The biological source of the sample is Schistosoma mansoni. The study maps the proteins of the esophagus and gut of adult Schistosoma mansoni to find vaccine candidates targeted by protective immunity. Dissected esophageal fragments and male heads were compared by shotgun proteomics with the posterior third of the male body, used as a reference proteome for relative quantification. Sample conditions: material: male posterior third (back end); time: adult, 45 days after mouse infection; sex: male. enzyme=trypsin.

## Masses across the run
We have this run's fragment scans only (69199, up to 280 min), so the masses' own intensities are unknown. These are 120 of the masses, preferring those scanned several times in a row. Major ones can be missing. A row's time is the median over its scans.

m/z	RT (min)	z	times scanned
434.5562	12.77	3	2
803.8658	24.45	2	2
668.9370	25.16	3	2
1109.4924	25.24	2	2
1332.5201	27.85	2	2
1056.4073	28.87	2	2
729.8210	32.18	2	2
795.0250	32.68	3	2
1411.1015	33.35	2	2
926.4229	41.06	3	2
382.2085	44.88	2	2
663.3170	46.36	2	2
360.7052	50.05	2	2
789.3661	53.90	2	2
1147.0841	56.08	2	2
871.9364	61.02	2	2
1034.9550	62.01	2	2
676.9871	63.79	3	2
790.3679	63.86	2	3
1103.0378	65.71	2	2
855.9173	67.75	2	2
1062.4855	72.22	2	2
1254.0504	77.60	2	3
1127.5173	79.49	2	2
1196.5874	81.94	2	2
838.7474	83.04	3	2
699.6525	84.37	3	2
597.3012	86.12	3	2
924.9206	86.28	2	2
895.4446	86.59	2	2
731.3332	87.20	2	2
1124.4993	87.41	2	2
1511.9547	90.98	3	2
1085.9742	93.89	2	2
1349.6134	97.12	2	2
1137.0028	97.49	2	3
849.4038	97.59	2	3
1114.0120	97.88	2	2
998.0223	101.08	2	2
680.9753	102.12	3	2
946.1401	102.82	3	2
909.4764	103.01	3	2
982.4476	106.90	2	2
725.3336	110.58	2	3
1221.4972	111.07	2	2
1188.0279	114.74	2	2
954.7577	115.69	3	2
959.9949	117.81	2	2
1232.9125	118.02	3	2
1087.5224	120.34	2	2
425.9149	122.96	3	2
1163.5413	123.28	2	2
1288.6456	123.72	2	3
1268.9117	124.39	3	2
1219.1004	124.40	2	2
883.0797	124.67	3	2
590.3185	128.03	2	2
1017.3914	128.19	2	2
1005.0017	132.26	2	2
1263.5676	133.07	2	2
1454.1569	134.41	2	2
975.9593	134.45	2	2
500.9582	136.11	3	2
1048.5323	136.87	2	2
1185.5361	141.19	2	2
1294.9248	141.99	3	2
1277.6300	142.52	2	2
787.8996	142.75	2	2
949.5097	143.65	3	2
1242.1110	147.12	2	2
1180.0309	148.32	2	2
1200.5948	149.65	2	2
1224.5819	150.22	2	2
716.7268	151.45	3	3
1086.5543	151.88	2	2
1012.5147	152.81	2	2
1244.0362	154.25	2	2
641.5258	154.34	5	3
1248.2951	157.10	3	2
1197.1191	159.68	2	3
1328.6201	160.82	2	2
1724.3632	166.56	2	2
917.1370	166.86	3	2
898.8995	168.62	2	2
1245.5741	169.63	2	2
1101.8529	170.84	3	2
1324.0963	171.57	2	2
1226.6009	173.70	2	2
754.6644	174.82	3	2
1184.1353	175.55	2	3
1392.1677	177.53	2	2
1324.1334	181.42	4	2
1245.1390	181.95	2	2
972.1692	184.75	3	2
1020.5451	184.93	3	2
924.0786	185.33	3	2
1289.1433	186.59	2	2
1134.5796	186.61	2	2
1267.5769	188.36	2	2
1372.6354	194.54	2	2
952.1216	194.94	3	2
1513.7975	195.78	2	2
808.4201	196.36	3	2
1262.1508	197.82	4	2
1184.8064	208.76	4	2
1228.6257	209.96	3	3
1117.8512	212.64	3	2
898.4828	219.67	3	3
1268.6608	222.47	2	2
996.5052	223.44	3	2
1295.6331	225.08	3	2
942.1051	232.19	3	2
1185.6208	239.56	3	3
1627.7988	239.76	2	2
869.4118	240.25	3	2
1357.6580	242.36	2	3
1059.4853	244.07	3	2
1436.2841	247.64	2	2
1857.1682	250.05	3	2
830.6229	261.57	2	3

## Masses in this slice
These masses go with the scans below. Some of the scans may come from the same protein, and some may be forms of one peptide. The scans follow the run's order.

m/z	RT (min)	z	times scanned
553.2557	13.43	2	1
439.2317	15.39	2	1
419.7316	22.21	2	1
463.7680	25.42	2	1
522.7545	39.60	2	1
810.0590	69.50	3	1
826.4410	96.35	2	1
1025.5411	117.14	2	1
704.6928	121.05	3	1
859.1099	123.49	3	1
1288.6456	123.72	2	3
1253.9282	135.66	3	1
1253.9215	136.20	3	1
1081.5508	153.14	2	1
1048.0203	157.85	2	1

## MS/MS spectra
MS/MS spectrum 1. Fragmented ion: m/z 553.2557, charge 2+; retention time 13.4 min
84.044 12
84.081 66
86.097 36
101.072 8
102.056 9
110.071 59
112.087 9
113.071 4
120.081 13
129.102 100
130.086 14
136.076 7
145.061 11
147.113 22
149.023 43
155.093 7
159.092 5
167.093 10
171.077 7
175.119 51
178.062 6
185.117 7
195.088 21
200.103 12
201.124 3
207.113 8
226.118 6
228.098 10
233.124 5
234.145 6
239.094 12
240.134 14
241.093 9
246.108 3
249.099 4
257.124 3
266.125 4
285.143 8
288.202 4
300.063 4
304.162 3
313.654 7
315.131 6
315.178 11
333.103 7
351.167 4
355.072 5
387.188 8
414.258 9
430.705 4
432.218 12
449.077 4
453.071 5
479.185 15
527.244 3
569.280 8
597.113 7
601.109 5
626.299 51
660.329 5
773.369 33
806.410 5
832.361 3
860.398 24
Peptide: SGTSFGHQER (0.99)
From: Afg3-like protein 2 (M41 family) (A0A3Q0KS05)
Interpreted peaks: y1 = 175.119, y2 = 304.162, y3 = 432.218, y4 = 569.280, y5 = 626.299, y5^2+ = 313.654, y6 = 773.369, y6^2+ = 387.188, y7 = 860.398, y7^2+ = 430.705, b2 = 145.061, b3 = 246.108, b3-H2O = 228.098, b4-H2O = 315.131, immonium E-H2O = 84.044, immonium Q = 101.072, immonium E = 102.056, immonium H = 110.071, immonium R-NH3 = 112.087, immonium F = 120.081

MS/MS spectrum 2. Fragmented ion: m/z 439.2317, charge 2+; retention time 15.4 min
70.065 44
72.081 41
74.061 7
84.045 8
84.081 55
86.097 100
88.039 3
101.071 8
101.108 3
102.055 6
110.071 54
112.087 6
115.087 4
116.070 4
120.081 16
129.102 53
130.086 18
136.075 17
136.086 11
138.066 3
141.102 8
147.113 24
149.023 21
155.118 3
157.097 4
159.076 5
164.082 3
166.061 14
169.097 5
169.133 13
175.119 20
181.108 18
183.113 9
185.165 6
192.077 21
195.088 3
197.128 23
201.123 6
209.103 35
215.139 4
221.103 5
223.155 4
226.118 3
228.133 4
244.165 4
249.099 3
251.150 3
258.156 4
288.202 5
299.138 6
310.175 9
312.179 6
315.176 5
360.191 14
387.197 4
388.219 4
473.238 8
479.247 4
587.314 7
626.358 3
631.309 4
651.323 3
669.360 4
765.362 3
Peptide: AHPVYYK (0.75); else something else (0.25)
From: Mitochondrial intermembrane space import and assembly protein 40 (G4VA94), if the peptide is right
Interpreted peaks: y1 = 147.113, y2 = 310.175, y3 = 473.238, y5 = 669.360, b2 = 209.103, y1-H2O = 129.102, y1-NH3 = 130.086, a2 = 181.108, internal PVY = 360.191, immonium P = 70.065, immonium V = 72.081, immonium K-NH3 = 84.081, immonium K = 101.108, immonium H = 110.071, immonium Y = 136.075

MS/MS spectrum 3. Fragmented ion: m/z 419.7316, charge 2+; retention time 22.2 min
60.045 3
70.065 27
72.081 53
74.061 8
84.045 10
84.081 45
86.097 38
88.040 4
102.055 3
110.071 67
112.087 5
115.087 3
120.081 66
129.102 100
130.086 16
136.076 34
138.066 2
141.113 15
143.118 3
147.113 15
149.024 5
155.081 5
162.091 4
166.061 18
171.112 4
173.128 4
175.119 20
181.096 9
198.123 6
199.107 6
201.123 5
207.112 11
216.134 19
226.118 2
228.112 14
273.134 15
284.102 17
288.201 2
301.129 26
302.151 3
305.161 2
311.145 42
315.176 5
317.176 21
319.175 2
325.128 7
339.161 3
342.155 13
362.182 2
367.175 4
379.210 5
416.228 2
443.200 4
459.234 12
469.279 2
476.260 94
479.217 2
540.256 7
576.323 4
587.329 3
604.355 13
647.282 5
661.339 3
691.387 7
Peptide: FSKPGFR (0.99)
From: Mitochondrial intermembrane space import and assembly protein 40 (G4VA94)
Interpreted peaks: y1 = 175.119, y3 = 379.210, y4 = 476.260, y5 = 604.355, y6 = 691.387, y2-NH3 = 305.161, y3-NH3 = 362.182, y4-NH3 = 459.234, y5-NH3 = 587.329, a2 = 207.112, internal PGF = 302.151, immonium S = 60.045, immonium P = 70.065, immonium K-NH3 = 84.081, immonium R-NH3 = 112.087, immonium F = 120.081

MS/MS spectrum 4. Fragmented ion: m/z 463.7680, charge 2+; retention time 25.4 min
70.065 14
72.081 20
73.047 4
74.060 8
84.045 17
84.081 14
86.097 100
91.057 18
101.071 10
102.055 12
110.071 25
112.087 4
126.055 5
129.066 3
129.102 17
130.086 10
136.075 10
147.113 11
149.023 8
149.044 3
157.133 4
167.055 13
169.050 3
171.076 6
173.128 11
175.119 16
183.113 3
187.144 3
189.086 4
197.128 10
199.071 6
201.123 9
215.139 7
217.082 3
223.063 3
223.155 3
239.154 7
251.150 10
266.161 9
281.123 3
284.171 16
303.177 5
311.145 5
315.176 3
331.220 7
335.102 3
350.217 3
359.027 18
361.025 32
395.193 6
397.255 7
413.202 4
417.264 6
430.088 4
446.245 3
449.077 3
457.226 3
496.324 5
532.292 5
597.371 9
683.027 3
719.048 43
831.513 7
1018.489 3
Peptide: ESLTVLHK (0.99)
From: Pyruvate kinase (A0A5K4EZZ9)
Interpreted peaks: y1 = 147.113, y2 = 284.171, y3 = 397.255, y4 = 496.324, y5 = 597.371, b2 = 217.082, y1-H2O = 129.102, y1-NH3 = 130.086, y2-H2O = 266.161, b2-H2O = 199.071, b4-H2O = 413.202, a1 = 102.055, a2 = 189.086, internal VLH = 350.217, immonium V = 72.081, immonium T = 74.060, immonium E-H2O = 84.045, immonium K-NH3 = 84.081, immonium L/I = 86.097, immonium H = 110.071

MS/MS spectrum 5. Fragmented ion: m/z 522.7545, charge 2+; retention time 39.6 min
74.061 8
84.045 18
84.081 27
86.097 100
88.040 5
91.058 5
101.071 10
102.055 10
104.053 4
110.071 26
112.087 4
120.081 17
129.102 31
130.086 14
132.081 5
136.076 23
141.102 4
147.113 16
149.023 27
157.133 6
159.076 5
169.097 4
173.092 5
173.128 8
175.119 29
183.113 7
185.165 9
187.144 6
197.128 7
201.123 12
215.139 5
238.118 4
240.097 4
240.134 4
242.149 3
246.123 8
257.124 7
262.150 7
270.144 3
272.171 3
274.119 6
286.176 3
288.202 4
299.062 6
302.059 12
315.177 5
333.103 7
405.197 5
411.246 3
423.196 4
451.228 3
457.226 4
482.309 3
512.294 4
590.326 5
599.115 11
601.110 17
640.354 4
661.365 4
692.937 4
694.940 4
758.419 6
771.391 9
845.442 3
Peptide: SWMQHISR (0.99)
From: Pyruvate kinase (A0A5K4EZZ9)
Interpreted peaks: y1 = 175.119, y2 = 262.150, y4 = 512.294, y5 = 640.354, y6 = 771.391, b2 = 274.119, a2 = 246.123, immonium Q-NH3 = 84.045, immonium L/I = 86.097, immonium Q = 101.071, immonium M = 104.053, immonium H = 110.071, immonium R-NH3 = 112.087
Apparently also in the isolation window: LSSPATLNSR, 2+, precursor 523.29. Ions: b2 = 201.123, y5 = 590.326, y6 = 661.365, y7 = 758.419, y8 = 845.442

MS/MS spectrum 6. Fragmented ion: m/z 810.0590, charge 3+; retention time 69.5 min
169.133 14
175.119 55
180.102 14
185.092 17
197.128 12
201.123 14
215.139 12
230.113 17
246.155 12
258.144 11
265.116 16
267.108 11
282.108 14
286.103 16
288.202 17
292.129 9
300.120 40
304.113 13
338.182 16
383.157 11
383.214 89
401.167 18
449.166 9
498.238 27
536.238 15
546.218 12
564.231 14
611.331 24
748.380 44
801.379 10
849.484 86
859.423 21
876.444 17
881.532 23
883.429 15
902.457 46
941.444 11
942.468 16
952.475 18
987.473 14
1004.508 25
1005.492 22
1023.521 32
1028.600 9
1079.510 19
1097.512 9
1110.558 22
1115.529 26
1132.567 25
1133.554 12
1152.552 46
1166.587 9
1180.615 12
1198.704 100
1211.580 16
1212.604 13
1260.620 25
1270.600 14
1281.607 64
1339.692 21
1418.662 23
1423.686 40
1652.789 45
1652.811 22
Peptide: VPSDTYITQYQQQQHLDHAR (0.99)
From: Pyruvate kinase (A0A5K4EZZ9)
Interpreted peaks: y1 = 175.119, y2 = 246.155, y3 = 383.214, y4 = 498.238, y5 = 611.331, y6 = 748.380, y7 = 876.444, y8 = 1004.508, y9 = 1132.567, y10 = 1260.620, y11 = 1423.686, y13 = 1652.789, y14^2+ = 883.429, b2 = 197.128, b9 = 1005.492, y9-NH3 = 1115.529, b8-H2O = 859.423, b9-H2O = 987.473, a2 = 169.133, internal PSD-H2O = 282.108, internal SDT-H2O = 286.103, internal PSD = 300.120, internal SDT = 304.113, internal PSDT = 401.167, internal PSDTY = 564.231

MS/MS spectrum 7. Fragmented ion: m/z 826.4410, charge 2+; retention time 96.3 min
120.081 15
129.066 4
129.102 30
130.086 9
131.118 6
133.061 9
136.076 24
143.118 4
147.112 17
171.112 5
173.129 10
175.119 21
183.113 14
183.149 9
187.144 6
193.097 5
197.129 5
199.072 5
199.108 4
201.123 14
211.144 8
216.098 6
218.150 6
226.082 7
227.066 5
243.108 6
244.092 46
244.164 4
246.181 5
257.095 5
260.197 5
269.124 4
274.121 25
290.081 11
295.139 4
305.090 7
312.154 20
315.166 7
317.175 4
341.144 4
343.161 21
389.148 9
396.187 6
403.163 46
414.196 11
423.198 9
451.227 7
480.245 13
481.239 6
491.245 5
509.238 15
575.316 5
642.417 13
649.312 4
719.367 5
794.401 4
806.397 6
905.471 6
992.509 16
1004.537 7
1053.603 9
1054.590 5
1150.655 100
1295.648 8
Peptide: IC(cam)EVPPENAPLSVVK (0.99)
From: Pyruvate kinase (A0A5K4EZZ9)
Interpreted peaks: y1 = 147.112, y2 = 246.181, y6 = 642.417, y11 = 1150.655, b2 = 274.121, b3 = 403.163, y1-H2O = 129.102, y1-NH3 = 130.086, internal PEN = 341.144, internal C(cam)EV = 389.148, internal PPENA = 509.238

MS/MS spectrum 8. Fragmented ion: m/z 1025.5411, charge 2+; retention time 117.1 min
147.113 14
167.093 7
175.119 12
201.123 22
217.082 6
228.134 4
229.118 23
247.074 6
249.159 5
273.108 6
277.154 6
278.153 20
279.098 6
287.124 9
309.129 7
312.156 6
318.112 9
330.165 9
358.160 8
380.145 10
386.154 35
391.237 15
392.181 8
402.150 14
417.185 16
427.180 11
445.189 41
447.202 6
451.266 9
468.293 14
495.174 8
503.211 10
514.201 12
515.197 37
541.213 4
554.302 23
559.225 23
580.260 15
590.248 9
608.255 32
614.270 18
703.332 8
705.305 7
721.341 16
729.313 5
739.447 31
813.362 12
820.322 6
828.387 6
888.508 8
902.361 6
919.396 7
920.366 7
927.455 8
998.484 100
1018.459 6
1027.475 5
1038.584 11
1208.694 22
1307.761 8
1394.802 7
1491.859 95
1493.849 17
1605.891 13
Peptide: SYGHNPSVGIALDLSAPPVR (0.90)
From: Pyruvate kinase (A0A5K4EZZ9)
Interpreted peaks: y1 = 175.119, y4 = 468.293, y7 = 739.447, y10 = 1038.584, y12 = 1208.694, y13 = 1307.761, y14 = 1394.802, y15 = 1491.859, y16 = 1605.891, b4 = 445.189, b5 = 559.225, y4-NH3 = 451.266, b4-H2O = 427.180, b5-H2O = 541.213, a4 = 417.185, internal GHN = 309.129

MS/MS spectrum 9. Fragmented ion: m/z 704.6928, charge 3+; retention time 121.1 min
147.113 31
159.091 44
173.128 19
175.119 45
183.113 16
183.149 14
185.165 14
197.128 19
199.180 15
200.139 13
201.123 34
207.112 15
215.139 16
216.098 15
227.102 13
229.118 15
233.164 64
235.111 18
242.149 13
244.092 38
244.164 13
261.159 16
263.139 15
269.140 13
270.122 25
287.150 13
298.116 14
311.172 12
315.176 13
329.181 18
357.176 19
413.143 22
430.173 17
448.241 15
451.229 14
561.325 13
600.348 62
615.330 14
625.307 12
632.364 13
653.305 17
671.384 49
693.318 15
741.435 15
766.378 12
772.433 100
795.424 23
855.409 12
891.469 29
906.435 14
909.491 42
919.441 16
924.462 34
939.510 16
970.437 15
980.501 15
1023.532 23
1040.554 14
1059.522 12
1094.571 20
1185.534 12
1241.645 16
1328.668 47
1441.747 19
Peptide: QWDQLISFNAHTAPATGVR (0.99)
From: Pre-mRNA-processing factor 19 (A0A5K4F9L9)
Interpreted peaks: y1 = 175.119, y6 = 600.348, y7 = 671.384, y8 = 772.433, y9 = 909.491, y11 = 1094.571, y12 = 1241.645, y13 = 1328.668, y14 = 1441.747, b3 = 430.173, b2-NH3 = 298.116, b3-NH3 = 413.143, b5-H2O = 653.305, a2 = 287.150, internal IS-CO = 173.128, internal IS-H2O = 183.113, internal IS = 201.123, internal DQ-CO = 216.098, internal QL = 242.149, internal DQ = 244.092, internal ATGV = 329.181, internal DQL = 357.176, immonium W = 159.091

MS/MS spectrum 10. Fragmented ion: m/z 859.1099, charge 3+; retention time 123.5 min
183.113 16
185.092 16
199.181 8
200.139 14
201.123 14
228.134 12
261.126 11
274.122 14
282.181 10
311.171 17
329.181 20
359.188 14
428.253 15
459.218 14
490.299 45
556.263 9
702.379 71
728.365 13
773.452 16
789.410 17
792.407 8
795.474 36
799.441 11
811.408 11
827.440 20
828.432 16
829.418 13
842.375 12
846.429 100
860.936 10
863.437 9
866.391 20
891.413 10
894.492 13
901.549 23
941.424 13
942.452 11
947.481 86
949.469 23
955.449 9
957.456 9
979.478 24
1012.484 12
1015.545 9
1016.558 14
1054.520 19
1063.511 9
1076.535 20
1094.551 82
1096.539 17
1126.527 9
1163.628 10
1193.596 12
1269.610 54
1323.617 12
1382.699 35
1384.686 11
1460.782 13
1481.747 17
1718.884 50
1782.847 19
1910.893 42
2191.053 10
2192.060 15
Peptide: VTQVVYHPSEELVFTGSPDTTLR (0.99)
From: Pre-mRNA-processing factor 19 (A0A5K4F9L9)
Interpreted peaks: y4 = 490.299, y6 = 702.379, y7 = 789.410, y8 = 846.429, y9 = 947.481, y10 = 1094.551, b2 = 201.123, b3 = 329.181, b4 = 428.253, b7 = 827.440, b11 = 1269.610, b12 = 1382.699, b13 = 1481.747, y10-H2O = 1076.535, b2-H2O = 183.113, b3-H2O = 311.171, a7 = 799.441, internal PS = 185.092, internal QV-CO = 200.139, internal QV = 228.134, internal PSEEL = 556.263

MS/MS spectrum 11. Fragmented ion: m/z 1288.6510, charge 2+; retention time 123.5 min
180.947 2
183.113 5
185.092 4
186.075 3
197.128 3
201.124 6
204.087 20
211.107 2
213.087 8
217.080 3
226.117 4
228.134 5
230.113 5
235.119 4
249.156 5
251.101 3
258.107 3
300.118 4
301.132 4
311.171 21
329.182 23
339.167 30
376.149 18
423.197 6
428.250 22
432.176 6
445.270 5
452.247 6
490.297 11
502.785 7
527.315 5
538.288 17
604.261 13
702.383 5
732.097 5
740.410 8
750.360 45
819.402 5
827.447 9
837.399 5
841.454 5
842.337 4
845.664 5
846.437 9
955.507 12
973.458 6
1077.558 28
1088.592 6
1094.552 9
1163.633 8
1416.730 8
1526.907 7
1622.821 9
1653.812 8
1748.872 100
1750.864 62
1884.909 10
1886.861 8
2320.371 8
Peptide: VTQVVYHPSEELVFTGSPDTTLR picked at isotope +1 (0.90)
From: Pre-mRNA-processing factor 19 (A0A5K4F9L9)
Interpreted peaks: y4 = 490.297, y6 = 702.383, y8 = 846.437, y10 = 1094.552, y16 = 1748.872, b2 = 201.124, b3 = 329.182, b4 = 428.250, b5 = 527.315, b7 = 827.447, b2-H2O = 183.113, b3-H2O = 311.171, internal SPD = 300.118

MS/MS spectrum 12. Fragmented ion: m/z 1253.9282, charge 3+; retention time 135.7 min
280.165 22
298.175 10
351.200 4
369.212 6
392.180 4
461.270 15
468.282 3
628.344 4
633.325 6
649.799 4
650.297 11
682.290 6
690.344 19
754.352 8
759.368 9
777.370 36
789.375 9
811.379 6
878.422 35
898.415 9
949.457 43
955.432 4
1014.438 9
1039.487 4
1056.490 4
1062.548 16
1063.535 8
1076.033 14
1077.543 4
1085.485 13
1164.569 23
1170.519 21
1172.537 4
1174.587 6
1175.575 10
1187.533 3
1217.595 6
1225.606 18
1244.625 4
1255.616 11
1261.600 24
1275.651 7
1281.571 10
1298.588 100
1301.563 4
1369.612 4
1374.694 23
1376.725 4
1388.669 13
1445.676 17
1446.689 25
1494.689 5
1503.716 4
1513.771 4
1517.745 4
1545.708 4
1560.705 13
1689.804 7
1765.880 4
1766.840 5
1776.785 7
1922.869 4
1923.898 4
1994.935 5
Peptide: NVANFAHGSGTNQPVTAVAFSEN(deam)GYYLATSGGDSQVK (0.75); else NVANFAHGSGTNQPVTAVAFSENGYYLATSGGDSQVK picked at isotope +1 (0.15)
A deamidated peptide is hard to tell from a heavier isotope of the unmodified one.
From: Pre-mRNA-processing factor 19 (A0A5K4F9L9)
Interpreted peaks (first sequence): y4 = 461.270, y6 = 633.325, y7 = 690.344, y8 = 777.370, y9 = 878.422, y10 = 949.457, y11 = 1062.548, y12 = 1225.606, y13 = 1388.669, y14 = 1445.676, y15 = 1560.705, y17 = 1776.785, y18 = 1923.898, y19 = 1994.935, y30^2+ = 1503.716, b7 = 754.352, b8 = 811.379, b9 = 898.415, b10 = 955.432, b11 = 1056.490, b12 = 1170.519, b13 = 1298.588, b13^2+ = 649.799, b15 = 1494.689, b18 = 1765.880, y8-H2O = 759.368, b13-NH3 = 1281.571, b16-H2O^2+ = 789.375, internal PVT-H2O = 280.165, internal PVT = 298.175, internal PVTA = 369.212, internal PVTAV = 468.282, y14 iso1 = 1446.689

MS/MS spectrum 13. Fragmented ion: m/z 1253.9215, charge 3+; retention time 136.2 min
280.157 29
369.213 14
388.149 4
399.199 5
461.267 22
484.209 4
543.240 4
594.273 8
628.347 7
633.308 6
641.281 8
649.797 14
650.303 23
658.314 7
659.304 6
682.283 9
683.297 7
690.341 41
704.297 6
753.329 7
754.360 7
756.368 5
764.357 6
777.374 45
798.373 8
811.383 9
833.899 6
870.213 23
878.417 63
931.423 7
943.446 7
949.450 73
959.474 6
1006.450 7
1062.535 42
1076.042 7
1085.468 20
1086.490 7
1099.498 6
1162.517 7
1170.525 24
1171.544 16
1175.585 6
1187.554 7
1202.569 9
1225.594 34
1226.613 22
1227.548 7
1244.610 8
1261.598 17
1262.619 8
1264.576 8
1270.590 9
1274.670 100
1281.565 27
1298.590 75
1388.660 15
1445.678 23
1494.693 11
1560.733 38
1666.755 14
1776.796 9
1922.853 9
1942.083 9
Peptide: NVANFAHGSGTNQPVTAVAFSEN(deam)GYYLATSGGDSQVK (0.85); else something else (0.15)
From: Pre-mRNA-processing factor 19 (A0A5K4F9L9)
Interpreted peaks: y4 = 461.267, y6 = 633.308, y7 = 690.341, y8 = 777.374, y9 = 878.417, y10 = 949.450, y11 = 1062.535, y12 = 1225.594, y13 = 1388.660, y14 = 1445.678, y15 = 1560.733, y17 = 1776.796, b4 = 399.199, b7 = 754.360, b8 = 811.383, b12 = 1170.525, b13 = 1298.590, b13^2+ = 649.797, b15 = 1494.693, b16^2+ = 798.373, b17^2+ = 833.899, b13-NH3 = 1281.565, b13-NH3^2+ = 641.281, a13 = 1270.590, internal PVTA = 369.213

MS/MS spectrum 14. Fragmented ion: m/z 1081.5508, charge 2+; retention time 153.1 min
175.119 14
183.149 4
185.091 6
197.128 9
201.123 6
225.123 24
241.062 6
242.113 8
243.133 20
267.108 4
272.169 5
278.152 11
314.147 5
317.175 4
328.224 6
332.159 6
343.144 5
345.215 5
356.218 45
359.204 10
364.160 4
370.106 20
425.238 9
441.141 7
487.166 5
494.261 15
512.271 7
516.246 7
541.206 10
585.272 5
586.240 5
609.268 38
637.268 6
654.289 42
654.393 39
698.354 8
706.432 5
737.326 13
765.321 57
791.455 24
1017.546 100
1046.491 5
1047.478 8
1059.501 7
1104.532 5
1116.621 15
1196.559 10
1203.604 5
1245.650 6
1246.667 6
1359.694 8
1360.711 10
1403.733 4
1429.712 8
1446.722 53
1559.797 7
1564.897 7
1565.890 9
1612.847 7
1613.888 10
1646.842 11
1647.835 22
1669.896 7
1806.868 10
Peptide: (ac)-SLLC(cam)SLSNEVPEHPVVSPR (0.99)
From: Pre-mRNA-processing factor 19 (A0A5K4F9L9)
Interpreted peaks: y1 = 175.119, y2 = 272.169, y3 = 359.204, y6 = 654.393, y7 = 791.455, y9 = 1017.546, y10 = 1116.621, y11 = 1245.650, y12 = 1359.694, y13 = 1446.722, y14 = 1559.797, y15 = 1646.842, y16 = 1806.868, b2 = 243.133, b3 = 356.218, b4 = 516.246, b9 = 1046.491, y13-NH3 = 1429.712, b2-H2O = 225.123, b5-H2O = 585.272, b6-H2O = 698.354, a3 = 328.224, internal SP = 185.091, internal VP = 197.128, internal SL = 201.123, internal EH = 267.108, internal PEH = 364.160

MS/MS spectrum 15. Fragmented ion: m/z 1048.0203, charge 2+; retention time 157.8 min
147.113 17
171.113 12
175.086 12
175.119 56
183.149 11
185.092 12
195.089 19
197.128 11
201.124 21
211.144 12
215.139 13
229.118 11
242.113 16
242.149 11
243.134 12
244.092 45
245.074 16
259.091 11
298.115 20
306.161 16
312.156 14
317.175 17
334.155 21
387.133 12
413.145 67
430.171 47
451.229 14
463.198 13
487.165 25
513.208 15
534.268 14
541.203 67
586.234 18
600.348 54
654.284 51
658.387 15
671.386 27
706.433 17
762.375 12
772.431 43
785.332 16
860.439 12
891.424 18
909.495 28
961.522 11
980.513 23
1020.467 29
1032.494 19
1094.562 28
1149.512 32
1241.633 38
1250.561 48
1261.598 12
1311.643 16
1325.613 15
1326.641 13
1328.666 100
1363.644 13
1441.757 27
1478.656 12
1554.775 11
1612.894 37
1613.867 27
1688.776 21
Compared with scan 9, the neutral mass is about 17.03 Da lighter. Shared peaks include that scan's y6, y7, y8, y9, y11, y12, y13 and y14. Shifted by that mass: that scan's b3 to 413.145.
Peptide: (pyro)-QWDQLISFNAHTAPATGVR (0.99)
From: Pre-mRNA-processing factor 19 (A0A5K4F9L9)
Interpreted peaks: y1 = 175.119, y6 = 600.348, y7 = 671.386, y8 = 772.431, y9 = 909.495, y10 = 980.513, y11 = 1094.562, y12 = 1241.633, y13 = 1328.666, y14 = 1441.757, b2 = 298.115, b3 = 413.145, b4 = 541.203, b5 = 654.284, y13-NH3 = 1311.643, b13-NH3 = 1478.656, a4 = 513.208, internal IS = 201.124, internal QL = 242.149, internal DQ = 244.092, internal WDQ = 430.171

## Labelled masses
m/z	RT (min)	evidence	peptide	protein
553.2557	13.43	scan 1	SGTSFGHQER	Afg3-like protein 2 (M41 family) (A0A3Q0KS05)
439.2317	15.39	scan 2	AHPVYYK (uncertain)	Mitochondrial intermembrane space import and assembly protein 40 (G4VA94), if the peptide is right
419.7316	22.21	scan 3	FSKPGFR	Mitochondrial intermembrane space import and assembly protein 40 (G4VA94)
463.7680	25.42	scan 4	ESLTVLHK	Pyruvate kinase (A0A5K4EZZ9)
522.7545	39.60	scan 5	SWMQHISR	Pyruvate kinase (A0A5K4EZZ9)
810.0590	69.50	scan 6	VPSDTYITQYQQQQHLDHAR	Pyruvate kinase (A0A5K4EZZ9)
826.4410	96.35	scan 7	IC(cam)EVPPENAPLSVVK	Pyruvate kinase (A0A5K4EZZ9)
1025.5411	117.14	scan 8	SYGHNPSVGIALDLSAPPVR	Pyruvate kinase (A0A5K4EZZ9)
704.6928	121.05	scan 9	QWDQLISFNAHTAPATGVR	Pre-mRNA-processing factor 19 (A0A5K4F9L9)
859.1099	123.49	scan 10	VTQVVYHPSEELVFTGSPDTTLR	Pre-mRNA-processing factor 19 (A0A5K4F9L9)
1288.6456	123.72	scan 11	VTQVVYHPSEELVFTGSPDTTLR picked at isotope +1	Pre-mRNA-processing factor 19 (A0A5K4F9L9)
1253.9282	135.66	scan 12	NVANFAHGSGTNQPVTAVAFSEN(deam)GYYLATSGGDSQVK (uncertain)	Pre-mRNA-processing factor 19 (A0A5K4F9L9)
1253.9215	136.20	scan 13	NVANFAHGSGTNQPVTAVAFSEN(deam)GYYLATSGGDSQVK	Pre-mRNA-processing factor 19 (A0A5K4F9L9)
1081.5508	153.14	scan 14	(ac)-SLLC(cam)SLSNEVPEHPVVSPR	Pre-mRNA-processing factor 19 (A0A5K4F9L9)
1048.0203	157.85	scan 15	(pyro)-QWDQLISFNAHTAPATGVR	Pre-mRNA-processing factor 19 (A0A5K4F9L9)

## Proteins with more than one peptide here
- Scans 4, 5, 6, 7 and 8: 5 peptides of Pyruvate kinase (A0A5K4EZZ9). These scans cover residues 5-32, 97-116, 369-376 and 527-541 of its 550 residues.
- Scans 9, 10, 11, 12, 13, 14 and 15: 4 peptides of Pre-mRNA-processing factor 19 (A0A5K4F9L9). These scans cover residues 2-20, 288-310, 408-444 and 494-512 of its 534 residues.